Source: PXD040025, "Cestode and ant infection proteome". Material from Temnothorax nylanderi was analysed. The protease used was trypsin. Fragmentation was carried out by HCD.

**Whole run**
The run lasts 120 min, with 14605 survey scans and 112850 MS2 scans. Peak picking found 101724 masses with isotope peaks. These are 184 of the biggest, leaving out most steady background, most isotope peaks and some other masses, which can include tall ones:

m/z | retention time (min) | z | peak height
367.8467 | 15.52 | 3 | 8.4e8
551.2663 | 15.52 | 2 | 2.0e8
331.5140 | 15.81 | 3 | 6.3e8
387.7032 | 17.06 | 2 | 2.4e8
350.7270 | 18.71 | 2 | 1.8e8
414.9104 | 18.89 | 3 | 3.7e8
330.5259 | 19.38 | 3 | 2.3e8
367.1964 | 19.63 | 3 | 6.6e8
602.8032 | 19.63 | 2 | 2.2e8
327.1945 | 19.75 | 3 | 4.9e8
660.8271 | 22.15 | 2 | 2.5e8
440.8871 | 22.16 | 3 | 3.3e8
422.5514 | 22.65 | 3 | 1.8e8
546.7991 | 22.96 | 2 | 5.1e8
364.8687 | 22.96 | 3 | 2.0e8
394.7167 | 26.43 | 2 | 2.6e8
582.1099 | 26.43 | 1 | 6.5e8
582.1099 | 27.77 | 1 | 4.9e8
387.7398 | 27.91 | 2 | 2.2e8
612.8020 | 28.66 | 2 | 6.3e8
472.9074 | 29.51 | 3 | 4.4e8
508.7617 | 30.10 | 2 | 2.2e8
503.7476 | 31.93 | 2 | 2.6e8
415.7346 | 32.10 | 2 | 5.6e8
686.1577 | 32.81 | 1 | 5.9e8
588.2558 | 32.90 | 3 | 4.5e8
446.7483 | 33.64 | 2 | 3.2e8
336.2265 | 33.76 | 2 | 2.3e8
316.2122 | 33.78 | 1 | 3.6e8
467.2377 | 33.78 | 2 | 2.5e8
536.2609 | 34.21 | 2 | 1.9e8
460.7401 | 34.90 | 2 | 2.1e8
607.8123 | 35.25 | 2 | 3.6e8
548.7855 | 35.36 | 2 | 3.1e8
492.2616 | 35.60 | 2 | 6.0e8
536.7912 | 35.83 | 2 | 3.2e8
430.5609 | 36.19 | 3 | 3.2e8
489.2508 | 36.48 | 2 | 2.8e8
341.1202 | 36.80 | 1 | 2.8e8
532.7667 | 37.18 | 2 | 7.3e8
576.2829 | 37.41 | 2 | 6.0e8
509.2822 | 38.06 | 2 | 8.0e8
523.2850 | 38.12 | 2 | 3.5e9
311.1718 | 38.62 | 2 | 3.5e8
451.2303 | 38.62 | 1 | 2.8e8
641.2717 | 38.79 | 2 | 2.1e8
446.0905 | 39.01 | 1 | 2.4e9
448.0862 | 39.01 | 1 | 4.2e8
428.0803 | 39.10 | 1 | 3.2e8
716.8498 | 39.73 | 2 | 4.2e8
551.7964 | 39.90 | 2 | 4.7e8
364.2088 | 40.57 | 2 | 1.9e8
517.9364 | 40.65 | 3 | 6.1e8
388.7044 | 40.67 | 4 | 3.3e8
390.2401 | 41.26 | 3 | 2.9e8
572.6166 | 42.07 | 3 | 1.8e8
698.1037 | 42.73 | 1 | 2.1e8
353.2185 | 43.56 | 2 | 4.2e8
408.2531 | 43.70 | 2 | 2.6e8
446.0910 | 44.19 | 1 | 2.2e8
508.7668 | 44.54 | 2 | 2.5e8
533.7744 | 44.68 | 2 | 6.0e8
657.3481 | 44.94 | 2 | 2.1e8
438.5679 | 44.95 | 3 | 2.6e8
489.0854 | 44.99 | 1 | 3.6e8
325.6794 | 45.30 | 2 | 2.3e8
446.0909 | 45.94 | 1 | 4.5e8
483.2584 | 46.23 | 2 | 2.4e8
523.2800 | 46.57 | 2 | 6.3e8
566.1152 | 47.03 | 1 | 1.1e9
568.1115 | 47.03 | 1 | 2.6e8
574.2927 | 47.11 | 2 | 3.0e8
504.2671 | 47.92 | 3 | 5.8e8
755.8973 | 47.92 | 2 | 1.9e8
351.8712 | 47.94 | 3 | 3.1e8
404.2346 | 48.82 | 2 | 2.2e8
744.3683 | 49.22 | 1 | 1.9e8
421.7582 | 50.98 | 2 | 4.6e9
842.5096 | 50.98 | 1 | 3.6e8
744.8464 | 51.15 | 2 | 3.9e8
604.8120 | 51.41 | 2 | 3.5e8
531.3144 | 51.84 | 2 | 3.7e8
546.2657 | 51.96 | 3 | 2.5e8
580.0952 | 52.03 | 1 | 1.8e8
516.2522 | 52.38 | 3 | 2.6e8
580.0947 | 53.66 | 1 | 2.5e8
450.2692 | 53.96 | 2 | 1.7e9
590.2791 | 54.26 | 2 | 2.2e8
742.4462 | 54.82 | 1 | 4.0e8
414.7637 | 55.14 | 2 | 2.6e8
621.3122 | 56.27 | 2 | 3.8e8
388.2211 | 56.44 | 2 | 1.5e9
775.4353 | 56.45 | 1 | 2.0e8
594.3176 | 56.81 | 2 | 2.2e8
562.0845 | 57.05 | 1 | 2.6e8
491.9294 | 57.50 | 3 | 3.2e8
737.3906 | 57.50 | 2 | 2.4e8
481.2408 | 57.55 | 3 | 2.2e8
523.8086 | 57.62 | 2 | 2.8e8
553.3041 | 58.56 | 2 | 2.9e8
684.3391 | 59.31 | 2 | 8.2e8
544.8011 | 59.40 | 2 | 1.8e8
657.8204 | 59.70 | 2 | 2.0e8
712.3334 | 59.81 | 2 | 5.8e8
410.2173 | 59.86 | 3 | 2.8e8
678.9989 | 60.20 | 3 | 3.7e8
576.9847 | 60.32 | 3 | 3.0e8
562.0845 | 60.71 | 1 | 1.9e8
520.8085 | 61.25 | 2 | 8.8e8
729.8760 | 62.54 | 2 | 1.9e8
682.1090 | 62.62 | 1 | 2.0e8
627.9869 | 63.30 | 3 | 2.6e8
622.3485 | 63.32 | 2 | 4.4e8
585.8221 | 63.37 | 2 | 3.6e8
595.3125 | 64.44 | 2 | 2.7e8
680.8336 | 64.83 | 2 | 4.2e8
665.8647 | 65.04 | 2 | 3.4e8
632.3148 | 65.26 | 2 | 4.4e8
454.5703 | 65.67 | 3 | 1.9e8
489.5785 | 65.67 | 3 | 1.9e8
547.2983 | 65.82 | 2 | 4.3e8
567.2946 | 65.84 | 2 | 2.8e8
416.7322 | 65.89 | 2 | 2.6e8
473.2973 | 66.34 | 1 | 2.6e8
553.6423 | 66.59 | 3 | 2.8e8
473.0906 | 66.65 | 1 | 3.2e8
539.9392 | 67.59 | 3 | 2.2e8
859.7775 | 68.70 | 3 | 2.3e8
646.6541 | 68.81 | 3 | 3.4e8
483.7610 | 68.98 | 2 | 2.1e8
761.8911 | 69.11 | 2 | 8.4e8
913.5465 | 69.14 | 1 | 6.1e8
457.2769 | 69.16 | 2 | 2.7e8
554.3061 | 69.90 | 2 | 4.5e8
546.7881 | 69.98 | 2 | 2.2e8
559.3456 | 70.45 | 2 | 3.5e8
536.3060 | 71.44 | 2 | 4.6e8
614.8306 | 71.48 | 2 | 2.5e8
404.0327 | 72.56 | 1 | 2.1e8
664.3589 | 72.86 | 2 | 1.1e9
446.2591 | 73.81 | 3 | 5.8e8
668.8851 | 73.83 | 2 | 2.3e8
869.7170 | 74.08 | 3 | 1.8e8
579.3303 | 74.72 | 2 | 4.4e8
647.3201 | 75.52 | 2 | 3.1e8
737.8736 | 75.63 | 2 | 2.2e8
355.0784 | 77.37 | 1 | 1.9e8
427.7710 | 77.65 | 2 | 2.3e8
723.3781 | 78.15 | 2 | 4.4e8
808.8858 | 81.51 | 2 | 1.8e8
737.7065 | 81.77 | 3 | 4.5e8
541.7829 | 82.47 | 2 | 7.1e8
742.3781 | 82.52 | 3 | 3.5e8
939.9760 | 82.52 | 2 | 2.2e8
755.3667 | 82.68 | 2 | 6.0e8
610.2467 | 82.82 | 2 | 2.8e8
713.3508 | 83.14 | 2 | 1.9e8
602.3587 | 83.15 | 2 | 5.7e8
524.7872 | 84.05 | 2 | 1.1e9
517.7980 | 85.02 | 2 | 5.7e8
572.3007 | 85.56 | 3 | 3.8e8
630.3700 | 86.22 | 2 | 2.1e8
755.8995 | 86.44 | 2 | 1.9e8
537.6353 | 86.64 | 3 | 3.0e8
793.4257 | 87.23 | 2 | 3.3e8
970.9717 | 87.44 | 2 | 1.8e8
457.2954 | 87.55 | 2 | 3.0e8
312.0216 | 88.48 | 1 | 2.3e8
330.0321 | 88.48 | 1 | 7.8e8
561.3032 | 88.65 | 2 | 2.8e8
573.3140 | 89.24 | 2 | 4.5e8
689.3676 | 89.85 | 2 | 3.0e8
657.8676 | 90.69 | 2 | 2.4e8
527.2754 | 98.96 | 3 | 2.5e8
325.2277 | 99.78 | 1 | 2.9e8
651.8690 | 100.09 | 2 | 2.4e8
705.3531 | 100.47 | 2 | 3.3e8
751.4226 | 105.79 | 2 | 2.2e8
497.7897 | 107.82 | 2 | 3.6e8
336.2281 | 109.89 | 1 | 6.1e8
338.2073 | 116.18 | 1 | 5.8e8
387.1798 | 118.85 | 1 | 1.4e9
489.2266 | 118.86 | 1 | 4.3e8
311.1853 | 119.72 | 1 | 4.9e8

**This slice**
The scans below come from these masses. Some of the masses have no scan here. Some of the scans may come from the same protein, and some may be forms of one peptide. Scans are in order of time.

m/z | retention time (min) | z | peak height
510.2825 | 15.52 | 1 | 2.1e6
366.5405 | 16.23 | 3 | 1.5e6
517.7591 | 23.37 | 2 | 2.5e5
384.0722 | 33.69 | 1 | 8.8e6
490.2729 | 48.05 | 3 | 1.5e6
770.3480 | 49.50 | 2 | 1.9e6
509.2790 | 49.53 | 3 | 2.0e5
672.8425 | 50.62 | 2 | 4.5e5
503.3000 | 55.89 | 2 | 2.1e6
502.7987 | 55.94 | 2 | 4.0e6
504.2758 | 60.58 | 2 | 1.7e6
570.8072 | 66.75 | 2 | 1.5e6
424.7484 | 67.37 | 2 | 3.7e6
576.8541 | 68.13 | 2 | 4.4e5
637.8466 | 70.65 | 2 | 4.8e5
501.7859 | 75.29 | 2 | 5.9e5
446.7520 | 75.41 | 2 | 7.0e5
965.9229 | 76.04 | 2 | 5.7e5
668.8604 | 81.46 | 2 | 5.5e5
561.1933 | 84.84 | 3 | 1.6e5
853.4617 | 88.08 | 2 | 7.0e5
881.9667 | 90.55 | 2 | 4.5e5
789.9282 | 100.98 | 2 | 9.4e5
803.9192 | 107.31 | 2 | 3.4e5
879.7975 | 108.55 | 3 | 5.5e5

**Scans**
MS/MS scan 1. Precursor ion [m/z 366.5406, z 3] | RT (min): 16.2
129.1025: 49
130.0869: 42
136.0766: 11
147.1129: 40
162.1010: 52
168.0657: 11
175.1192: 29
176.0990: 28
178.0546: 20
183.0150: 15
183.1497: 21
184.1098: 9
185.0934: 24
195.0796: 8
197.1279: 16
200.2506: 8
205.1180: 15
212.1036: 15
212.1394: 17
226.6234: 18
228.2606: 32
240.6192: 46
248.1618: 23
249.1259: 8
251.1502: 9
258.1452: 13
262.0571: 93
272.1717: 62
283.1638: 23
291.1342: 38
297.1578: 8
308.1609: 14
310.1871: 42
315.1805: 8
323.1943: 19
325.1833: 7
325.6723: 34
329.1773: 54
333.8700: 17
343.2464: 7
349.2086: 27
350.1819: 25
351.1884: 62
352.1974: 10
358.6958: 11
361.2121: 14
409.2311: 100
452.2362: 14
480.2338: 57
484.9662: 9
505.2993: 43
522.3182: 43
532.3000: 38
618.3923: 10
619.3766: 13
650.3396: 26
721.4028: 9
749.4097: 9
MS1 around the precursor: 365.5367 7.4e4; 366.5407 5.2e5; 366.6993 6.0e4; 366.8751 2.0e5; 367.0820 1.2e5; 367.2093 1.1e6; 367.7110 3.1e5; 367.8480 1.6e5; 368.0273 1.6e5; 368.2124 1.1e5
Possible sequences: {"RGHEIGVTTK": "99%"}
Protein: Adenylosuccinate synthetase (LOC112452742, A0A6J1PHZ3, Temnothorax curvispinosus)
Annotation:
mz,ion
129.10,y1-H2O
130.09,y1-NH3
147.11,y1
176.10,b3++
240.62,b4++
248.16,y2
258.15,int(GVT)
297.16,b5++
323.19,a3
325.67,b6++
349.21,y3
351.19,b3
452.24,a4
480.23,b4
505.30,y5
618.39,y6
650.34,b6
749.41,b7

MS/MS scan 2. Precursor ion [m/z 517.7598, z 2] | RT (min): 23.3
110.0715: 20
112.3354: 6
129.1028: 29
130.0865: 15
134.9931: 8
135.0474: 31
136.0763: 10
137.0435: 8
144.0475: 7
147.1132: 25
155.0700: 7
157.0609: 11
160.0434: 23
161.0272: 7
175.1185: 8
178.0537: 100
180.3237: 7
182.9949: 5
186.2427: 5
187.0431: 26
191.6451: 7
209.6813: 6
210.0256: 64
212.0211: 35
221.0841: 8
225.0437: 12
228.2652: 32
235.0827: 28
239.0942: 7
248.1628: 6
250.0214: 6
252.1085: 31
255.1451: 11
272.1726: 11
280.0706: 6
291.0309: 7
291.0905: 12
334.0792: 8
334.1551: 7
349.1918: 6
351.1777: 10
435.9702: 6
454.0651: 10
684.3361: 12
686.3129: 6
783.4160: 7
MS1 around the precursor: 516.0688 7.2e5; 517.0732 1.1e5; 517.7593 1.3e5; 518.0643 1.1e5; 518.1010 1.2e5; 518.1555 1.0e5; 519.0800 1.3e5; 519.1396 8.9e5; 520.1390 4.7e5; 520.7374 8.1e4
Possible sequences: {"NHVAYTMAK": "95%"}
Protein: Hydroxysteroid dehydrogenase-like protein 2 (LOC112452309, A0A6J1PF78, Temnothorax curvispinosus)
Annotation:
mz,ion
110.07,immonium H
129.10,y1-H2O
130.09,y1-NH3
136.08,immonium Y
147.11,y1
235.08,b2-NH3
252.11,b2
334.16,b3-NH3
349.19,y3
351.18,b3
684.34,y6
686.31,b6
783.42,y7

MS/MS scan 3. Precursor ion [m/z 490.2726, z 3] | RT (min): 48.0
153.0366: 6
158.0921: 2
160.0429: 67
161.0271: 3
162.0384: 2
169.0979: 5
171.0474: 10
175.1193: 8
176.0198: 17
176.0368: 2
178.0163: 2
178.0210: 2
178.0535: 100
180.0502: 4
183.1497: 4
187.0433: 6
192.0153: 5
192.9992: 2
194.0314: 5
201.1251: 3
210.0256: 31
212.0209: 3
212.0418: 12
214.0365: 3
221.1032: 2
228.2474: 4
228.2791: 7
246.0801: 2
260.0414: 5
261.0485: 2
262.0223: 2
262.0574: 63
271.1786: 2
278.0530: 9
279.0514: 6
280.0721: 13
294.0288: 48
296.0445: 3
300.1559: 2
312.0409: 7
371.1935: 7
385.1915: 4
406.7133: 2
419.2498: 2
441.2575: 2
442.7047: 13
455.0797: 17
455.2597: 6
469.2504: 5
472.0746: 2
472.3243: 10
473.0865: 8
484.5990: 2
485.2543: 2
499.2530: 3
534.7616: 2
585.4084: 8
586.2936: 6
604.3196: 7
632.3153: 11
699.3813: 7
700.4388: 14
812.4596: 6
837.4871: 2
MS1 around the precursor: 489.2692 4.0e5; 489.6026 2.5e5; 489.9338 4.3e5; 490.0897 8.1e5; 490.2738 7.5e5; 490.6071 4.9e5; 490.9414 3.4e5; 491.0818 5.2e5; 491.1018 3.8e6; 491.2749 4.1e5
Possible sequences: {"RPSQYHDIAILR": "90%"}
Protein: Venom protease-like (LOC112468109, A0A6J1RJG1, Temnothorax curvispinosus)
Annotation:
mz,ion
158.09,y1-NH3
175.12,y1
271.18,y2-NH3
385.19,b6++
419.25,y7++
441.26,a4
442.70,b7++
469.25,b4
472.32,y4
484.60,p-NH3+++
499.25,b8++
534.76,b9++
585.41,y5
604.32,a5
632.32,b5
700.44,y6
837.49,y7

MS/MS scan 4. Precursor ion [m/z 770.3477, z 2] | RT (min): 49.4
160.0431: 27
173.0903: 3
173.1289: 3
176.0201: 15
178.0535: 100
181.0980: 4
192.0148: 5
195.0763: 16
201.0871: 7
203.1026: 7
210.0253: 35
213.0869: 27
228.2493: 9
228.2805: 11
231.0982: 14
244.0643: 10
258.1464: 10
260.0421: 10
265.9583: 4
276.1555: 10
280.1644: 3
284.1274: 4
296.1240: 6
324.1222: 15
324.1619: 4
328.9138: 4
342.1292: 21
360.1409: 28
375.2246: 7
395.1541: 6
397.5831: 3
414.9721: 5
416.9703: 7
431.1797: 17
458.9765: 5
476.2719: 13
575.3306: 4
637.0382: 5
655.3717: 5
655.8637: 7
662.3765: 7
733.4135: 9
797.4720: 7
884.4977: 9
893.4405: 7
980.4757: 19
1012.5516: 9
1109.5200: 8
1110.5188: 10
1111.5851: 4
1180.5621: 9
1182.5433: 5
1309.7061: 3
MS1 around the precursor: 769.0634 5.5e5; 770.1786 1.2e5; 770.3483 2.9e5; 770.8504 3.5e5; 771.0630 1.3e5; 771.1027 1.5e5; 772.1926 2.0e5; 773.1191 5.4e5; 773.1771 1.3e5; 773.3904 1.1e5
Possible sequences: {"[Acetyl]-STEAESC[Carbamidomethyl]ASVTVEK": "99%"}
Protein: Regucalcin (DBV15_06712, A0A4S2KZD4, Temnothorax longispinosus)
Annotation:
mz,ion
203.10,a2
213.09,b2-H2O
231.10,b2
258.15,y2-H2O
276.16,y2
342.13,b3-H2O
360.14,b3
375.22,y3
431.18,b4
476.27,y4
662.38,y6
733.41,y7
893.44,y8
980.48,y9
1109.52,y10
1110.52,y10 13C
1180.56,y11

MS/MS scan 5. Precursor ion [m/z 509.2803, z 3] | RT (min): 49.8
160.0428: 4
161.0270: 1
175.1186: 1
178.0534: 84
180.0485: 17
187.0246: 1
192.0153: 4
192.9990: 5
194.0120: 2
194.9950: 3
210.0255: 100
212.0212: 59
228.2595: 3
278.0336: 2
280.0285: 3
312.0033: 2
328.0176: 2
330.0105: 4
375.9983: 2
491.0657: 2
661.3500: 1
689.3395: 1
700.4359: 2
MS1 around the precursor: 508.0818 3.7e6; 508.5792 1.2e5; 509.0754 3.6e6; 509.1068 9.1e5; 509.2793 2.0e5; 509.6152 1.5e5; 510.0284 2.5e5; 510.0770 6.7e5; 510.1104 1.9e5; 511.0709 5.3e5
Possible sequences: {"[Carbamidomethyl]-RPSQYHDIAILR": "30%"}
Protein: Venom protease-like (LOC112468109, A0A6J1RJG1, Temnothorax curvispinosus), if the peptide is right
Annotation:
mz,ion
175.12,y1
689.34,b5
700.44,y6

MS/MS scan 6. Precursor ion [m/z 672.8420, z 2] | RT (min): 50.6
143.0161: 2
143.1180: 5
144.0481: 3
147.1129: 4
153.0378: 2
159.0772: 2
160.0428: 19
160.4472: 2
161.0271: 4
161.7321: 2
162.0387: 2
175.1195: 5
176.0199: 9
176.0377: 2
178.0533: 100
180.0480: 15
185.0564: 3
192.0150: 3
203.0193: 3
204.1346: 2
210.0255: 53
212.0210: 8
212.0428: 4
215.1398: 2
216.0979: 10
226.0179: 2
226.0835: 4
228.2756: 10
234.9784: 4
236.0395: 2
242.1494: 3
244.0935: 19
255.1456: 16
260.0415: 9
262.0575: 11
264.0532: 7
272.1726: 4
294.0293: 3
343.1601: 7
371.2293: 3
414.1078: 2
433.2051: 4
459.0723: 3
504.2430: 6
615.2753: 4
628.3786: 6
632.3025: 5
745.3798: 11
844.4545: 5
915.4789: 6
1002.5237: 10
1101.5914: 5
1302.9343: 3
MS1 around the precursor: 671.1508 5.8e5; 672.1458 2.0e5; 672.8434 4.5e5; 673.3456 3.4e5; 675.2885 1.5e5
Possible sequences: {"NEVSAVIQANDGK": "99%"}
Protein: Cytochrome P450 4C1-like (LOC112454951, A0A6J1PU25, Temnothorax curvispinosus)
Annotation:
mz,ion
147.11,y1
204.13,y2
216.10,a2
226.08,b2-H2O
244.09,b2
343.16,b3
371.23,int(SAVI)
433.21,y4
504.24,y5
615.28,y6-NH3
632.30,y6
745.38,y7
844.45,y8
1002.52,y10
1101.59,y11

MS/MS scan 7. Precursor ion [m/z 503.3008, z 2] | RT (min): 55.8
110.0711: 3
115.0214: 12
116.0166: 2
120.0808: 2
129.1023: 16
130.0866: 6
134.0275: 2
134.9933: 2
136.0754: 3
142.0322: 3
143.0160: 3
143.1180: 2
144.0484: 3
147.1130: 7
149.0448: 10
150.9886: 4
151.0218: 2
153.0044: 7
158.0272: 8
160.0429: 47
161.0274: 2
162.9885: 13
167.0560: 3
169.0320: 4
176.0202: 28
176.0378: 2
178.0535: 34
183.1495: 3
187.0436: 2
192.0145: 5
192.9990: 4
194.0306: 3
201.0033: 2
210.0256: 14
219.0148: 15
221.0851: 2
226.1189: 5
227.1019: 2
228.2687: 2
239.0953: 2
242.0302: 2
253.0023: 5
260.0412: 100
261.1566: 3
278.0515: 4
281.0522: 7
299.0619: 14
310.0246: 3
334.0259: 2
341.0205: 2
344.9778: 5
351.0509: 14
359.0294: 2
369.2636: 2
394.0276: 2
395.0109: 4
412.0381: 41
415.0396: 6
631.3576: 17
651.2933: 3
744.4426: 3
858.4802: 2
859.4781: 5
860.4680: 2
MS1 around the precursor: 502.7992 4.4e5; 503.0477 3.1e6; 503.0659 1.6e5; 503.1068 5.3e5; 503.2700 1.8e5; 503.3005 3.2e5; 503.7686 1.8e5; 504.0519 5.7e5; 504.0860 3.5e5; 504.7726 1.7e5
Possible sequences: {"RIVFDLNK selected as M+1": "35%"}
Protein: Regucalcin (DBV15_06712, A0A4S2KZD4, Temnothorax longispinosus), if the peptide is right
Annotation:
mz,ion
120.08,immonium F
129.10,y1-H2O
130.09,y1-NH3
147.11,y1
261.16,y2
369.26,b3
631.36,b5
744.44,b6
858.48,b7
859.48,b7 13C

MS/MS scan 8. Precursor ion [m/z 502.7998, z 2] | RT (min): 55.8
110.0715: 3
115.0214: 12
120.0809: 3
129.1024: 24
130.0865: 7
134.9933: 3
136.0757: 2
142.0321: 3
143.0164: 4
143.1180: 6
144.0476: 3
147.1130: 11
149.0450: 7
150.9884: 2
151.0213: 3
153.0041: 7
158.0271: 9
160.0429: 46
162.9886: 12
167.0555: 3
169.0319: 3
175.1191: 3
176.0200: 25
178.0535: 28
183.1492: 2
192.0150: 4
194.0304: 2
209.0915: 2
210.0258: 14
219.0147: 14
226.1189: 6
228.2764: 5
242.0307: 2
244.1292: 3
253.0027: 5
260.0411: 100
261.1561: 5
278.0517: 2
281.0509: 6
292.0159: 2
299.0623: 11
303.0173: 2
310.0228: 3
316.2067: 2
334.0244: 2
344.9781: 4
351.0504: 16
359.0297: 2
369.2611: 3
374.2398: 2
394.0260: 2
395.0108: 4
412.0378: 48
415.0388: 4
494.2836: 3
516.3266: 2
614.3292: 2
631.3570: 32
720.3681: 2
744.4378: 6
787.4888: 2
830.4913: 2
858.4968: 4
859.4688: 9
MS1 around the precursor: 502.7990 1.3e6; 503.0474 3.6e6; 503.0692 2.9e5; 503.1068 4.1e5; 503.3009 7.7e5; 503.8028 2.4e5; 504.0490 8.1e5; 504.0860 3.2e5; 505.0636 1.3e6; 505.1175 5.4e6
Possible sequences: {"RIVFDLNK": "90%"}
Protein: Regucalcin (DBV15_06712, A0A4S2KZD4, Temnothorax longispinosus)
Annotation:
mz,ion
120.08,immonium F
129.10,y1-H2O
130.09,y1-NH3
147.11,y1
244.13,y2-NH3
261.16,y2
369.26,b3
374.24,y3
494.28,p-NH3++
516.33,b4
614.33,b5-NH3
631.36,b5
744.44,b6

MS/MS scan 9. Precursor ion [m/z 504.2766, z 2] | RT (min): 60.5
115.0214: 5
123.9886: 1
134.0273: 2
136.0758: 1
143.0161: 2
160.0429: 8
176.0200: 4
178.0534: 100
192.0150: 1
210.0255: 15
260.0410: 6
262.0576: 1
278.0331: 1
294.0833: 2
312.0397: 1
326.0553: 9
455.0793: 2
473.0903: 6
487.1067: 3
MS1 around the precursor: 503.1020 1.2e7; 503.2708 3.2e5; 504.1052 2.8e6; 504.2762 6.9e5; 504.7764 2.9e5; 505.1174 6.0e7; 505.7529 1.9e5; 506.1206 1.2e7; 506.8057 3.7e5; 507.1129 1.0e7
Possible sequences: {"VYDELLAGK": "60%"}
Protein: Venom protease-like (LOC112468109, A0A6J1RJG1, Temnothorax curvispinosus), if the peptide is right
Annotation:
mz,ion
136.08,immonium Y

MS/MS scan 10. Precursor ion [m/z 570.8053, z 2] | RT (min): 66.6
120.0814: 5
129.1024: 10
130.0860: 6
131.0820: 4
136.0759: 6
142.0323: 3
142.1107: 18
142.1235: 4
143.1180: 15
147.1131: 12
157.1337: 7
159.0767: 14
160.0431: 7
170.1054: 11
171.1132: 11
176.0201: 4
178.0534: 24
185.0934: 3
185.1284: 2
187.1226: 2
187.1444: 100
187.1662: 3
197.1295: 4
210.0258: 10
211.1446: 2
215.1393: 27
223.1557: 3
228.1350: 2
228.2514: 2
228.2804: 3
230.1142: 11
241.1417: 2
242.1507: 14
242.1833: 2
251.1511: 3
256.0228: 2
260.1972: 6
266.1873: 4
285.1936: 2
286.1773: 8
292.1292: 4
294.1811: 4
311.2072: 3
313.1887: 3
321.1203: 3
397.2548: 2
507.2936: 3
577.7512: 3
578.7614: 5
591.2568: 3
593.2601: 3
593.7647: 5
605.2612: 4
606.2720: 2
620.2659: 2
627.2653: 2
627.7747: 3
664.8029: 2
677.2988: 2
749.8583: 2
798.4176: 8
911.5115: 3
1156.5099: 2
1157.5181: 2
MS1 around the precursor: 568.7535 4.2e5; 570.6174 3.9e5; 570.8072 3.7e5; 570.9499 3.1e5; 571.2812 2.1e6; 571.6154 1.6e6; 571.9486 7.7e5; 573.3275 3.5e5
Possible sequences: {"TGAIYQFNVK": "80%"}
Protein: Hydroxysteroid dehydrogenase-like protein 2 (LOC112452309, A0A6J1PF78, Temnothorax curvispinosus), if the peptide is right
Annotation:
mz,ion
120.08,immonium F
129.10,y1-H2O
130.09,y1-NH3
131.08,a2
136.08,immonium Y
147.11,y1
159.08,b2
230.11,b3
507.29,y4
798.42,y6

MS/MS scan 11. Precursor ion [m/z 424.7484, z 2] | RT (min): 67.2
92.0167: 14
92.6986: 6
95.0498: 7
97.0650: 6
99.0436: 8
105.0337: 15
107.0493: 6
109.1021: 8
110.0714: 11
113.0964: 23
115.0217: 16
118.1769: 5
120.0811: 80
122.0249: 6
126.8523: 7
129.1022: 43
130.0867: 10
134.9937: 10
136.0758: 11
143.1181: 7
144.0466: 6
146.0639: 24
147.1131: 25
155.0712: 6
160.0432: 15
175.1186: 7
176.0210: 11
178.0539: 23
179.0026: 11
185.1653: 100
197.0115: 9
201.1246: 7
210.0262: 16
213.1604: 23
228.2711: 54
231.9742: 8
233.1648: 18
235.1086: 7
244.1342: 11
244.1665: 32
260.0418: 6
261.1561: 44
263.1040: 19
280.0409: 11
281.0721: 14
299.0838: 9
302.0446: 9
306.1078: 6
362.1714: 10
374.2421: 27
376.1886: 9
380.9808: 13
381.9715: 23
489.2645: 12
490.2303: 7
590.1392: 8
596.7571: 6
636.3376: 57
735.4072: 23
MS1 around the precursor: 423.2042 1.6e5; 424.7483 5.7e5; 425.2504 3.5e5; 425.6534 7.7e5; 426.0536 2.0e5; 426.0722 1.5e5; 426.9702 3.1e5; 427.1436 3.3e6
Against scan 8, this peptide measures about 156.10 Da lighter. Shared peaks include that scan's y1, y2 and y3. Shifted by that mass: that scan's b3 to 213.16 (b2 here).
Possible sequences: {"IVFDLNK": "99%"}
Protein: Regucalcin (DBV15_06712, A0A4S2KZD4, Temnothorax longispinosus)
Annotation:
mz,ion
120.08,immonium F
129.10,y1-H2O
130.09,y1-NH3
147.11,y1
185.17,a2
213.16,b2
261.16,y2
362.17,int(VFD)
374.24,y3
376.19,int(FDL)
489.26,y4
490.23,int(FDLN)
636.34,y5
735.41,y6

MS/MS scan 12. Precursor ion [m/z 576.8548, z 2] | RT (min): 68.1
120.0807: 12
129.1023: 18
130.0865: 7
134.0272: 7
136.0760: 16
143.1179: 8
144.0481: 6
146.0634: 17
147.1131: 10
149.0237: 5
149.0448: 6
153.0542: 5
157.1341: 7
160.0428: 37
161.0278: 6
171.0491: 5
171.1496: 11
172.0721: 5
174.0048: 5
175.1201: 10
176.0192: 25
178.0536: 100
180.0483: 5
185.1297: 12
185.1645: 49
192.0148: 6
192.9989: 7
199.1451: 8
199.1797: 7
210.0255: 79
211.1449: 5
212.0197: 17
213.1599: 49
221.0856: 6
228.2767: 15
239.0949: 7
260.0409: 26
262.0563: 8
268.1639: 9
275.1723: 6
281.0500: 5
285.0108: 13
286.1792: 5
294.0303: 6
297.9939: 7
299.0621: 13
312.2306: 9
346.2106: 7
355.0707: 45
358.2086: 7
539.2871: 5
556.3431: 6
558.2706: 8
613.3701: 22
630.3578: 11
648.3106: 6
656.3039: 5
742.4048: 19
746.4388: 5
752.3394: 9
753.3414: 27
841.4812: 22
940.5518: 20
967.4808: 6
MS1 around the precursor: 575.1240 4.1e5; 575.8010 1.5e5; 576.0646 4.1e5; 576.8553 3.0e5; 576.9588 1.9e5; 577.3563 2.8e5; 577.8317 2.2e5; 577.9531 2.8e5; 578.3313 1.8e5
Possible sequences: {"VIVVEGPIAAGK": "99%"}
Protein: NADH dehydrogenase [ubiquinone] 1 alpha subcomplex subunit 10, mitochondrial (LOC112466726, A0A6J1R6V3, Temnothorax curvispinosus)
Annotation:
mz,ion
129.10,y1-H2O
130.09,y1-NH3
147.11,y1
185.16,a2
213.16,b2
268.16,int(GPI)
275.17,y3
312.23,b3
346.21,y4
556.34,y6
613.37,y7
742.40,y8
841.48,y9
940.55,y10

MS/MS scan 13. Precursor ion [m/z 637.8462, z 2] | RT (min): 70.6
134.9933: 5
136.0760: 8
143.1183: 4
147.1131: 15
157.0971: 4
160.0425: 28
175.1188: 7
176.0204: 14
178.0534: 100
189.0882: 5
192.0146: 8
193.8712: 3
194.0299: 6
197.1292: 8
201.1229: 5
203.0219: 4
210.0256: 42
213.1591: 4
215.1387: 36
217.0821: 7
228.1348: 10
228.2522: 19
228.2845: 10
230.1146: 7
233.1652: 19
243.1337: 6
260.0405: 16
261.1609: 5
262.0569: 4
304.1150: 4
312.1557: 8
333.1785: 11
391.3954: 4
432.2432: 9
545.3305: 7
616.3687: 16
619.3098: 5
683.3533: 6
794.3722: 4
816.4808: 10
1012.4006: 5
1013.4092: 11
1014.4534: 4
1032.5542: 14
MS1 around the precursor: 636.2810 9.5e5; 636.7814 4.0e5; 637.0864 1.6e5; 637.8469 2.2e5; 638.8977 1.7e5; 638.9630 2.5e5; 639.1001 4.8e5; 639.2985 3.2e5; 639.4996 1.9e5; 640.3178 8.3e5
Possible sequences: {"EISESIALVGEK": "99%"}
Protein: ubiquitinyl hydrolase 1 (LOC112460929, A0A6J1QKR6, Temnothorax curvispinosus)
Annotation:
mz,ion
147.11,y1
215.14,a2
243.13,b2
304.12,int(SES)
312.16,b3-H2O
333.18,y3
432.24,y4
545.33,y5
616.37,y6
816.48,y8
1032.55,y10

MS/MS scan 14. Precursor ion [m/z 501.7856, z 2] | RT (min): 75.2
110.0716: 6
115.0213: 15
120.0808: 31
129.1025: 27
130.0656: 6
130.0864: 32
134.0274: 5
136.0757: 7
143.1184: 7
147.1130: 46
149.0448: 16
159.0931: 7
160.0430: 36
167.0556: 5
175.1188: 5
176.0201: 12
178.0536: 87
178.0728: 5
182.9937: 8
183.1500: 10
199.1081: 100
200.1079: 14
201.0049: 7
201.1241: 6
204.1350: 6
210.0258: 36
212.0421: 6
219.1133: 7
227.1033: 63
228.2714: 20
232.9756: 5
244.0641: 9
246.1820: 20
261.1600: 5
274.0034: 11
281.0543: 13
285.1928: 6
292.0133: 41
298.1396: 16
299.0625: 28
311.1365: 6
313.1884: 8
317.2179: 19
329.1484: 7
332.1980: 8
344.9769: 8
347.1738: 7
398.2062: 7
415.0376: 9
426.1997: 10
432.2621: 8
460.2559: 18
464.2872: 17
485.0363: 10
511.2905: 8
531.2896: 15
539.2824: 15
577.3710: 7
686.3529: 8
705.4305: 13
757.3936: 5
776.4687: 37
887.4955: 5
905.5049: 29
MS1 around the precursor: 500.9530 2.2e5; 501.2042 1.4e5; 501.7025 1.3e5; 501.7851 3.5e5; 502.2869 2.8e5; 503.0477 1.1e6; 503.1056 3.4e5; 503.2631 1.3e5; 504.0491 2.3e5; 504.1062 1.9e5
Possible sequences: {"PEAGALFAVK": "99%"}
Protein: Regucalcin (DBV15_06712, A0A4S2KZD4, Temnothorax longispinosus)
Annotation:
mz,ion
120.08,immonium F
129.10,y1-H2O
130.09,y1-NH3
147.11,y1
199.11,a2
219.11,int(FA)
227.10,b2
246.18,y2
261.16,int(LF)
298.14,b3
313.19,int(AGAL)
317.22,y3
329.15,int(EAGA)
332.20,int(ALF)
398.21,a5
426.20,b5
464.29,y4
511.29,a6
539.28,b6
577.37,y5
686.35,b7
705.43,y7
757.39,b8
776.47,y8
887.50,y9-H2O
905.50,y9

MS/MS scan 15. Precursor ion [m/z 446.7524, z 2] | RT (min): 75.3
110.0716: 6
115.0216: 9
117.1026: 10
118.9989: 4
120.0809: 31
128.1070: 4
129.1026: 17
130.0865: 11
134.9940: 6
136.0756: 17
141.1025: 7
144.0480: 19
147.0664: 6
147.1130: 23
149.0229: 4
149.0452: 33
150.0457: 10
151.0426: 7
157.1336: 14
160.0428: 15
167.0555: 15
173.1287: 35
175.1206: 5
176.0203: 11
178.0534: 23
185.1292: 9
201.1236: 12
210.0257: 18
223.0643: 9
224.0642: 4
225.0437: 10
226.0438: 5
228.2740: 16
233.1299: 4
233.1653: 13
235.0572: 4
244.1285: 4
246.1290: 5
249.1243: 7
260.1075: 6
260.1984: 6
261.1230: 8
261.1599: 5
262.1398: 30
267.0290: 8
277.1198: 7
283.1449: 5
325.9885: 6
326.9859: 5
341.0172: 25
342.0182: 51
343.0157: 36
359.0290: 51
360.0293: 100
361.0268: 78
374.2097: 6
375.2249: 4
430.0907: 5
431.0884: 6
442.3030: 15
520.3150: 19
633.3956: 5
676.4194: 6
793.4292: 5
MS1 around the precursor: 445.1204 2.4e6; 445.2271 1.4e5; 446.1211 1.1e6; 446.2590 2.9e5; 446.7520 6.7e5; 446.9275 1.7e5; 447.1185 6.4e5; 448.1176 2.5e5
Possible sequences: {"VC[Carbamidomethyl]IPYLK": "90%"}
Protein: Hydroxysteroid dehydrogenase-like protein 2 (LOC112452309, A0A6J1PF78, Temnothorax curvispinosus)
Annotation:
mz,ion
129.10,y1-H2O
130.09,y1-NH3
136.08,immonium Y
147.11,y1
260.11,b2
260.20,y2
520.32,y4
633.40,y5
793.43,y6

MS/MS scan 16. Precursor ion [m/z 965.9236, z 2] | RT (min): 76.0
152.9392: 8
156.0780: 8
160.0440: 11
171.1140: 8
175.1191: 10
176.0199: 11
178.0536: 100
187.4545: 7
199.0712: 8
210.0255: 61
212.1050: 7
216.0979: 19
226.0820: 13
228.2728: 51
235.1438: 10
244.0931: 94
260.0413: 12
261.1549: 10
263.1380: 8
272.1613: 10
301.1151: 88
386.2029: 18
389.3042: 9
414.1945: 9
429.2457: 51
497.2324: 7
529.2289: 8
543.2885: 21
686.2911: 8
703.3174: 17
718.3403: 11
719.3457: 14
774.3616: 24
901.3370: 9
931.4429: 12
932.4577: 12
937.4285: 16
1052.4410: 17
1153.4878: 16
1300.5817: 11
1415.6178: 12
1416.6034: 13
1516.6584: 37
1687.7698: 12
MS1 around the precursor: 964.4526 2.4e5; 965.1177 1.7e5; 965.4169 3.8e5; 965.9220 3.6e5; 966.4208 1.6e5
Possible sequences: {"NEGITDFTDYAC[Carbamidomethyl]NPANK selected as M+1": "99%"}
Protein: Hydroxysteroid dehydrogenase-like protein 2 (LOC112452309, A0A6J1PF78, Temnothorax curvispinosus)
Annotation:
mz,ion
171.11,int(GI)
212.11,int(NP)
216.10,a2
226.08,b2-H2O
244.09,b2
261.15,y2
272.16,int(GIT)
301.12,b3
386.20,a4
414.19,b4
429.25,y4
497.23,b5-H2O
543.29,y5
686.29,y6-NH3
703.32,y6
774.36,y7
937.43,y8
1052.44,y9
1153.49,y10
1300.58,y11
1415.62,y12
1516.66,y13

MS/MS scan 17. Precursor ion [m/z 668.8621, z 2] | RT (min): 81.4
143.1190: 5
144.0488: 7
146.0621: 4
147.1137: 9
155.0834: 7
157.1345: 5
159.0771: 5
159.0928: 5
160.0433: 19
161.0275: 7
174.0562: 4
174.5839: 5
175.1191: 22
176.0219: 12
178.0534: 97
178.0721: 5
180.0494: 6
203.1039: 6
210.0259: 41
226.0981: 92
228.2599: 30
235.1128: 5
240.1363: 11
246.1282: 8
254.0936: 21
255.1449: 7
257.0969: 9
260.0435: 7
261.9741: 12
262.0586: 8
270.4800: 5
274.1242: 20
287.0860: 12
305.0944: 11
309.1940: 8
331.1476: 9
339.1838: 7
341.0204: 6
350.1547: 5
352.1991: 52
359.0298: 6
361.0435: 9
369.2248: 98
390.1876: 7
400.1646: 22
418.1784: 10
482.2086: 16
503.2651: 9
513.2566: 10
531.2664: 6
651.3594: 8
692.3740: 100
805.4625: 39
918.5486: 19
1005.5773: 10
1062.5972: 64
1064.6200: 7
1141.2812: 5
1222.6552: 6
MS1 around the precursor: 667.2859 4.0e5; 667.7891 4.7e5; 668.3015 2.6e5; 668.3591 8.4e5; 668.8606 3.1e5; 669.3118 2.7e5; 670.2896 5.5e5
Possible sequences: {"LC[Carbamidomethyl]GSIIPGVYTR selected as M+1": "99%"}
Protein: Venom protease-like (LOC112468109, A0A6J1RJG1, Temnothorax curvispinosus)
Annotation:
mz,ion
175.12,y1
246.13,a2
274.12,b2
305.09,int(C[Carbamidomethyl]GS)
331.15,b3
400.16,b4-H2O
418.18,b4
503.27,a5
513.26,b5-H2O
531.27,b5
692.37,y6
805.46,y7
918.55,y8
1005.58,y9
1062.60,y10
1222.66,y11

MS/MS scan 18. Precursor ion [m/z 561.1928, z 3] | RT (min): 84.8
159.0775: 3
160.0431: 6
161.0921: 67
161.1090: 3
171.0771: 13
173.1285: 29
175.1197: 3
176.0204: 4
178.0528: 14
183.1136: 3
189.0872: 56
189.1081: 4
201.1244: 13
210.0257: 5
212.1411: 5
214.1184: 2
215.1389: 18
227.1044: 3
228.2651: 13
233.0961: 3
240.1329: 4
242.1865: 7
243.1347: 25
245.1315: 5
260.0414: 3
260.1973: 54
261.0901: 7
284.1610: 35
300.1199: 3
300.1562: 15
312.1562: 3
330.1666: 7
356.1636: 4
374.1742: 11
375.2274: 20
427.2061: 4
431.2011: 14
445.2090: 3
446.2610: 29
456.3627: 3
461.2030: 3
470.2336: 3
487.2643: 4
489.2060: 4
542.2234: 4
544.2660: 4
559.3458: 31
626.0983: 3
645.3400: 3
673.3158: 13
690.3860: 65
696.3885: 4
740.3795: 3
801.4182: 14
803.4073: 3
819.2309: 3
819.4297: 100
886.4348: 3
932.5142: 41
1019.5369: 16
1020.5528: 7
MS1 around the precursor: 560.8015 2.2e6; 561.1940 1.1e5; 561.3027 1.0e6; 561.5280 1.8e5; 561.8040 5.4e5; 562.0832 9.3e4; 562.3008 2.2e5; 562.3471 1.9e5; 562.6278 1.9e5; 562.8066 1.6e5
Possible sequences: unidentified
Some peaks fit a peptide that may have been co-isolated: TSIEMLADLK, 2+, precursor 560.80. Ions: b2 189.09, y2 260.20, y4 446.26, y5 559.35, y6 690.39, y7 819.43, y8 932.51

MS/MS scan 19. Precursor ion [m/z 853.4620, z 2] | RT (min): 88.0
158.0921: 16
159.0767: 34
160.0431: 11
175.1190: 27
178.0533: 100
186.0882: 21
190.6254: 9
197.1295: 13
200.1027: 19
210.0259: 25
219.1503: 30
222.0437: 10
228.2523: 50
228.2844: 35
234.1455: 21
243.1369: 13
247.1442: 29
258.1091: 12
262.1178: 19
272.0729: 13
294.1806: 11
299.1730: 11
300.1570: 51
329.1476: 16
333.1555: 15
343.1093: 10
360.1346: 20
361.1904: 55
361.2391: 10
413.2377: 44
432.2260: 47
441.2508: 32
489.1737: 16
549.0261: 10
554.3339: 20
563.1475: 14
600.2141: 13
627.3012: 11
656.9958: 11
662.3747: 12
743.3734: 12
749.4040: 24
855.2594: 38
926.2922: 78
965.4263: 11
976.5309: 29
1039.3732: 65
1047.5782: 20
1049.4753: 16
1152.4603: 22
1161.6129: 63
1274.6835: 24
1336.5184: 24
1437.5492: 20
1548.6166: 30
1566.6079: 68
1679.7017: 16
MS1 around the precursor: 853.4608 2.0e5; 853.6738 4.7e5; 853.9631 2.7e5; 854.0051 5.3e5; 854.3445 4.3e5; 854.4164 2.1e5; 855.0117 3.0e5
Possible sequences: {"VFNAINANLSSELVSK": "99%"}
Protein: Hydroxysteroid dehydrogenase-like protein 2 (LOC112452309, A0A6J1PF78, Temnothorax curvispinosus)
Annotation:
mz,ion
219.15,a2
234.15,y2
247.14,b2
299.17,int(NAI)
333.16,int(FNA)
361.19,b3
432.23,b4
662.37,y6
749.40,y7
976.53,y9
1047.58,y10
1161.61,y11
1274.68,y12

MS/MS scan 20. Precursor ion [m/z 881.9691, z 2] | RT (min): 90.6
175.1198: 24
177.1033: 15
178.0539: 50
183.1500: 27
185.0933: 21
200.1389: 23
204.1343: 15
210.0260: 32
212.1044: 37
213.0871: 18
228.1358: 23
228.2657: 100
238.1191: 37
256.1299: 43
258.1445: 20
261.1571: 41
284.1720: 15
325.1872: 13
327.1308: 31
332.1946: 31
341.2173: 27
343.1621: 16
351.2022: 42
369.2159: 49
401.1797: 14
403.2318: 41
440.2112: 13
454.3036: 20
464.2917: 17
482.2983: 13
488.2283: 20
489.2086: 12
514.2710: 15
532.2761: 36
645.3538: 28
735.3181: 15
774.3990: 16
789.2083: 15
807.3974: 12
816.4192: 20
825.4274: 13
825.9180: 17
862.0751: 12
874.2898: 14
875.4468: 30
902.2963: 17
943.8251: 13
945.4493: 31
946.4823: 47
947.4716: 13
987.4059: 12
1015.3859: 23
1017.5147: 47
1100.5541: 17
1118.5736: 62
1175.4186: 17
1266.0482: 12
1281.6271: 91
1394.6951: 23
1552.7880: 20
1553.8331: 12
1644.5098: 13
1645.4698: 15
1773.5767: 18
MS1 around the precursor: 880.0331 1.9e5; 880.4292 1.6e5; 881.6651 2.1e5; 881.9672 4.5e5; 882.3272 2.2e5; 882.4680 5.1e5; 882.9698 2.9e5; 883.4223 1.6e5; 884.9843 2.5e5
Possible sequences: {"LPGTIYTAATEIEAAGGK": "99%"}
Protein: Hydroxysteroid dehydrogenase-like protein 2 (LOC112452309, A0A6J1PF78, Temnothorax curvispinosus)
Annotation:
mz,ion
183.15,a2
204.13,y2
238.12,int(PGT-H2O)
256.13,int(PGT)
261.16,y3
332.19,y4
341.22,a4
351.20,b4-H2O
369.22,b4
403.23,y5
454.30,a5
464.29,b5-H2O
482.30,b5
514.27,y6-H2O
532.28,y6
645.35,b6
774.40,y8
816.42,y17-H2O++
825.43,y17++
875.45,y9
946.48,y10
1017.51,y11
1100.55,b11-H2O
1118.57,b11
1281.63,y13
1394.70,y14
1552.79,y16

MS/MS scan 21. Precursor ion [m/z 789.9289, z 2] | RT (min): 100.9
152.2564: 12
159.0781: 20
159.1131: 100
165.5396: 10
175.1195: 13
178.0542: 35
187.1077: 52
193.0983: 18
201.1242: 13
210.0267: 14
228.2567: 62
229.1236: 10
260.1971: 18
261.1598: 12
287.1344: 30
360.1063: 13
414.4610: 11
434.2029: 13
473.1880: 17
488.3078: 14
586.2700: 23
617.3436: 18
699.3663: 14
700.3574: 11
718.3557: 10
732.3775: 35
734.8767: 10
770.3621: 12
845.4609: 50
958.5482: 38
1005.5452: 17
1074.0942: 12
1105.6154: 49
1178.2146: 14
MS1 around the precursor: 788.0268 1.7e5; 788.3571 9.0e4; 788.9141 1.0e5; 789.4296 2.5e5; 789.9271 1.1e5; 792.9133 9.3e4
Possible sequences: {"SVTGQFLIDEDILK selected as M+1": "99%"}
Protein: Hydroxysteroid dehydrogenase-like protein 2 (LOC112452309, A0A6J1PF78, Temnothorax curvispinosus)
Annotation:
mz,ion
159.08,int(TG)
159.11,a2
187.11,b2
201.12,int(VT)
260.20,y2
261.16,int(FL)
287.13,int(TGQ)
360.11,int(DED)
434.20,int(TGQF)
473.19,int(IDED)
488.31,y4
732.38,y6
845.46,y7
958.55,y8
1105.62,y9

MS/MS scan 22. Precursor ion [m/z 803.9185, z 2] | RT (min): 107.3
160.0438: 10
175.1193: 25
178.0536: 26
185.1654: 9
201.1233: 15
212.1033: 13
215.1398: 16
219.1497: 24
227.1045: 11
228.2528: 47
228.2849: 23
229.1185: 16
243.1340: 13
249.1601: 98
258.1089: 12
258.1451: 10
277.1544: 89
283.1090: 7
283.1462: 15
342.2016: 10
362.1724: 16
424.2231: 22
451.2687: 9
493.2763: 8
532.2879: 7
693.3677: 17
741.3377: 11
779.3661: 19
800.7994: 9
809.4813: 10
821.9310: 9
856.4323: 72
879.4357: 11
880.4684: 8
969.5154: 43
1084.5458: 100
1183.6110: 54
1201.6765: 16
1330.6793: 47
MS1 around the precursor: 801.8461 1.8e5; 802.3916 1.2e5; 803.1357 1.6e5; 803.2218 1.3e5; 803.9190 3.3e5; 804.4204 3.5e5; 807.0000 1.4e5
Possible sequences: {"LYFVDIYNQYIR": "99%"}
Protein: Regucalcin (DBV15_06712, A0A4S2KZD4, Temnothorax longispinosus)
Annotation:
mz,ion
175.12,y1
201.12,int(DI-CO)
229.12,int(DI)
249.16,a2
277.15,b2
362.17,int(FVD)
424.22,b3
451.27,y3
693.37,y5
856.43,y6
969.52,y7
1084.55,y8
1183.61,y9
1330.68,y10

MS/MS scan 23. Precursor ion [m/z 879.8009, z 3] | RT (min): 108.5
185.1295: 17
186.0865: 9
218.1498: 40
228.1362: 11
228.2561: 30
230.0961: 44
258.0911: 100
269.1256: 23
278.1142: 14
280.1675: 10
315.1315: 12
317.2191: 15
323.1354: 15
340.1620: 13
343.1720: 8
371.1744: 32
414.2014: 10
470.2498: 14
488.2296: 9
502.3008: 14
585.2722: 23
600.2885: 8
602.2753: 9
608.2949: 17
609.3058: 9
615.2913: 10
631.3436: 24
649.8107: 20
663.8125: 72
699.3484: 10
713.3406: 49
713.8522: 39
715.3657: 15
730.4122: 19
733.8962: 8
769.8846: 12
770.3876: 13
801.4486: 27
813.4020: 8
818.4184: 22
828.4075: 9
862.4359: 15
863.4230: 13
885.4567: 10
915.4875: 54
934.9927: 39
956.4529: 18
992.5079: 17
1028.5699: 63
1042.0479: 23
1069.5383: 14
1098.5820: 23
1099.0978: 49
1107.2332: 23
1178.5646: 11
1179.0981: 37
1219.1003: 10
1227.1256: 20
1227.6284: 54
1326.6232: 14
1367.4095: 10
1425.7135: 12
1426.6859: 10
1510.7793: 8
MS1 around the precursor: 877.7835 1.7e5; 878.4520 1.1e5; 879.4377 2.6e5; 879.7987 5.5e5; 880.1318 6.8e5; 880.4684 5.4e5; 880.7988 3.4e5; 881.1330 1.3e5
Possible sequences: {"ALPC[Carbamidomethyl]VVDVRDEKQVINAVENAVAK": "90%"}
Protein: Hydroxysteroid dehydrogenase-like protein 2 (LOC112452309, A0A6J1PF78, Temnothorax curvispinosus)
Annotation:
mz,ion
185.13,b2
218.15,y2
315.13,int(ENA)
317.22,y3
371.17,int(LPC[Carbamidomethyl])
414.20,int(NAVE)
502.30,y5
631.34,y6
730.41,y7
801.45,y8
915.49,y9
1028.57,y10
1227.13,y22++
1227.63,y22++ 13C
1510.78,b13

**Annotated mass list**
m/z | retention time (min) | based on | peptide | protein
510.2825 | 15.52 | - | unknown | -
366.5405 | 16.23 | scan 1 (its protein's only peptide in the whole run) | RGHEIGVTTK | Adenylosuccinate synthetase (A0A6J1PHZ3) (rests on one peptide)
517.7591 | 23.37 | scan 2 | NHVAYTMAK | Hydroxysteroid dehydrogenase-like protein 2 (A0A6J1PF78)
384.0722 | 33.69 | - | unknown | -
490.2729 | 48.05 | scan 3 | RPSQYHDIAILR | Venom protease-like (A0A6J1RJG1)
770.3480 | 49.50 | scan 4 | [Acetyl]-STEAESC[Carbamidomethyl]ASVTVEK | Regucalcin (A0A4S2KZD4)
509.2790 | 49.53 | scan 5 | [Carbamidomethyl]-RPSQYHDIAILR (only a guess) | Venom protease-like (A0A6J1RJG1), if the peptide is right
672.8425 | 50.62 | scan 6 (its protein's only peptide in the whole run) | NEVSAVIQANDGK | Cytochrome P450 4C1-like (A0A6J1PU25) (rests on one peptide)
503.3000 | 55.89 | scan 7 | RIVFDLNK selected as M+1 (only a guess) | Regucalcin (A0A4S2KZD4), if the peptide is right
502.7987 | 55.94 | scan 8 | RIVFDLNK | Regucalcin (A0A4S2KZD4)
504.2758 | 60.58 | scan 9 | VYDELLAGK (uncertain) | Venom protease-like (A0A6J1RJG1), if the peptide is right
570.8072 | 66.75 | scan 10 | TGAIYQFNVK (uncertain) | Hydroxysteroid dehydrogenase-like protein 2 (A0A6J1PF78), if the peptide is right
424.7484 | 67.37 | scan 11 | IVFDLNK | Regucalcin (A0A4S2KZD4)
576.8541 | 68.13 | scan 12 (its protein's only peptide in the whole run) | VIVVEGPIAAGK | NADH dehydrogenase [ubiquinone] 1 alpha subcomplex subunit 10, mitochondrial (A0A6J1R6V3) (rests on one peptide)
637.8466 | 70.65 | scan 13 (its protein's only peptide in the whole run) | EISESIALVGEK | ubiquitinyl hydrolase 1 (A0A6J1QKR6) (rests on one peptide)
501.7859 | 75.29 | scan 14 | PEAGALFAVK | Regucalcin (A0A4S2KZD4)
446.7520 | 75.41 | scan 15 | VC[Carbamidomethyl]IPYLK | Hydroxysteroid dehydrogenase-like protein 2 (A0A6J1PF78)
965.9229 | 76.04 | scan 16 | NEGITDFTDYAC[Carbamidomethyl]NPANK selected as M+1 | Hydroxysteroid dehydrogenase-like protein 2 (A0A6J1PF78)
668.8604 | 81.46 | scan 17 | LC[Carbamidomethyl]GSIIPGVYTR selected as M+1 | Venom protease-like (A0A6J1RJG1)
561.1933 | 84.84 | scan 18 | unknown | -
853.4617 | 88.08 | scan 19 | VFNAINANLSSELVSK | Hydroxysteroid dehydrogenase-like protein 2 (A0A6J1PF78)
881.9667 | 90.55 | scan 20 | LPGTIYTAATEIEAAGGK | Hydroxysteroid dehydrogenase-like protein 2 (A0A6J1PF78)
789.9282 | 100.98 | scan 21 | SVTGQFLIDEDILK selected as M+1 | Hydroxysteroid dehydrogenase-like protein 2 (A0A6J1PF78)
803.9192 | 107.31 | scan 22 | LYFVDIYNQYIR | Regucalcin (A0A4S2KZD4)
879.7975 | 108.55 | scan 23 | ALPC[Carbamidomethyl]VVDVRDEKQVINAVENAVAK | Hydroxysteroid dehydrogenase-like protein 2 (A0A6J1PF78)

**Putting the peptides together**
- Scans 2, 15, 16, 19, 20, 21 and 23: 7 peptides of Hydroxysteroid dehydrogenase-like protein 2 (LOC112452309, A0A6J1PF78, Temnothorax curvispinosus). These scans cover residues 49-90, 134-140, 163-171, 238-268 and 302-317 of its 407 residues. Scan 10 may belong here too.
- Scans 3 and 17: 2 peptides of Venom protease-like (LOC112468109, A0A6J1RJG1, Temnothorax curvispinosus). These scans cover residues 249-260 and 384-395 of its 412 residues. Scans 5 and 9 may belong here too.
- Scans 4, 8, 11, 14 and 22: 5 peptides of Regucalcin (DBV15_06712, A0A4S2KZD4, Temnothorax longispinosus). These scans cover residues 2-15, 35-46, 205-212 and 292-301 of its 316 residues. Scan 7 may belong here too.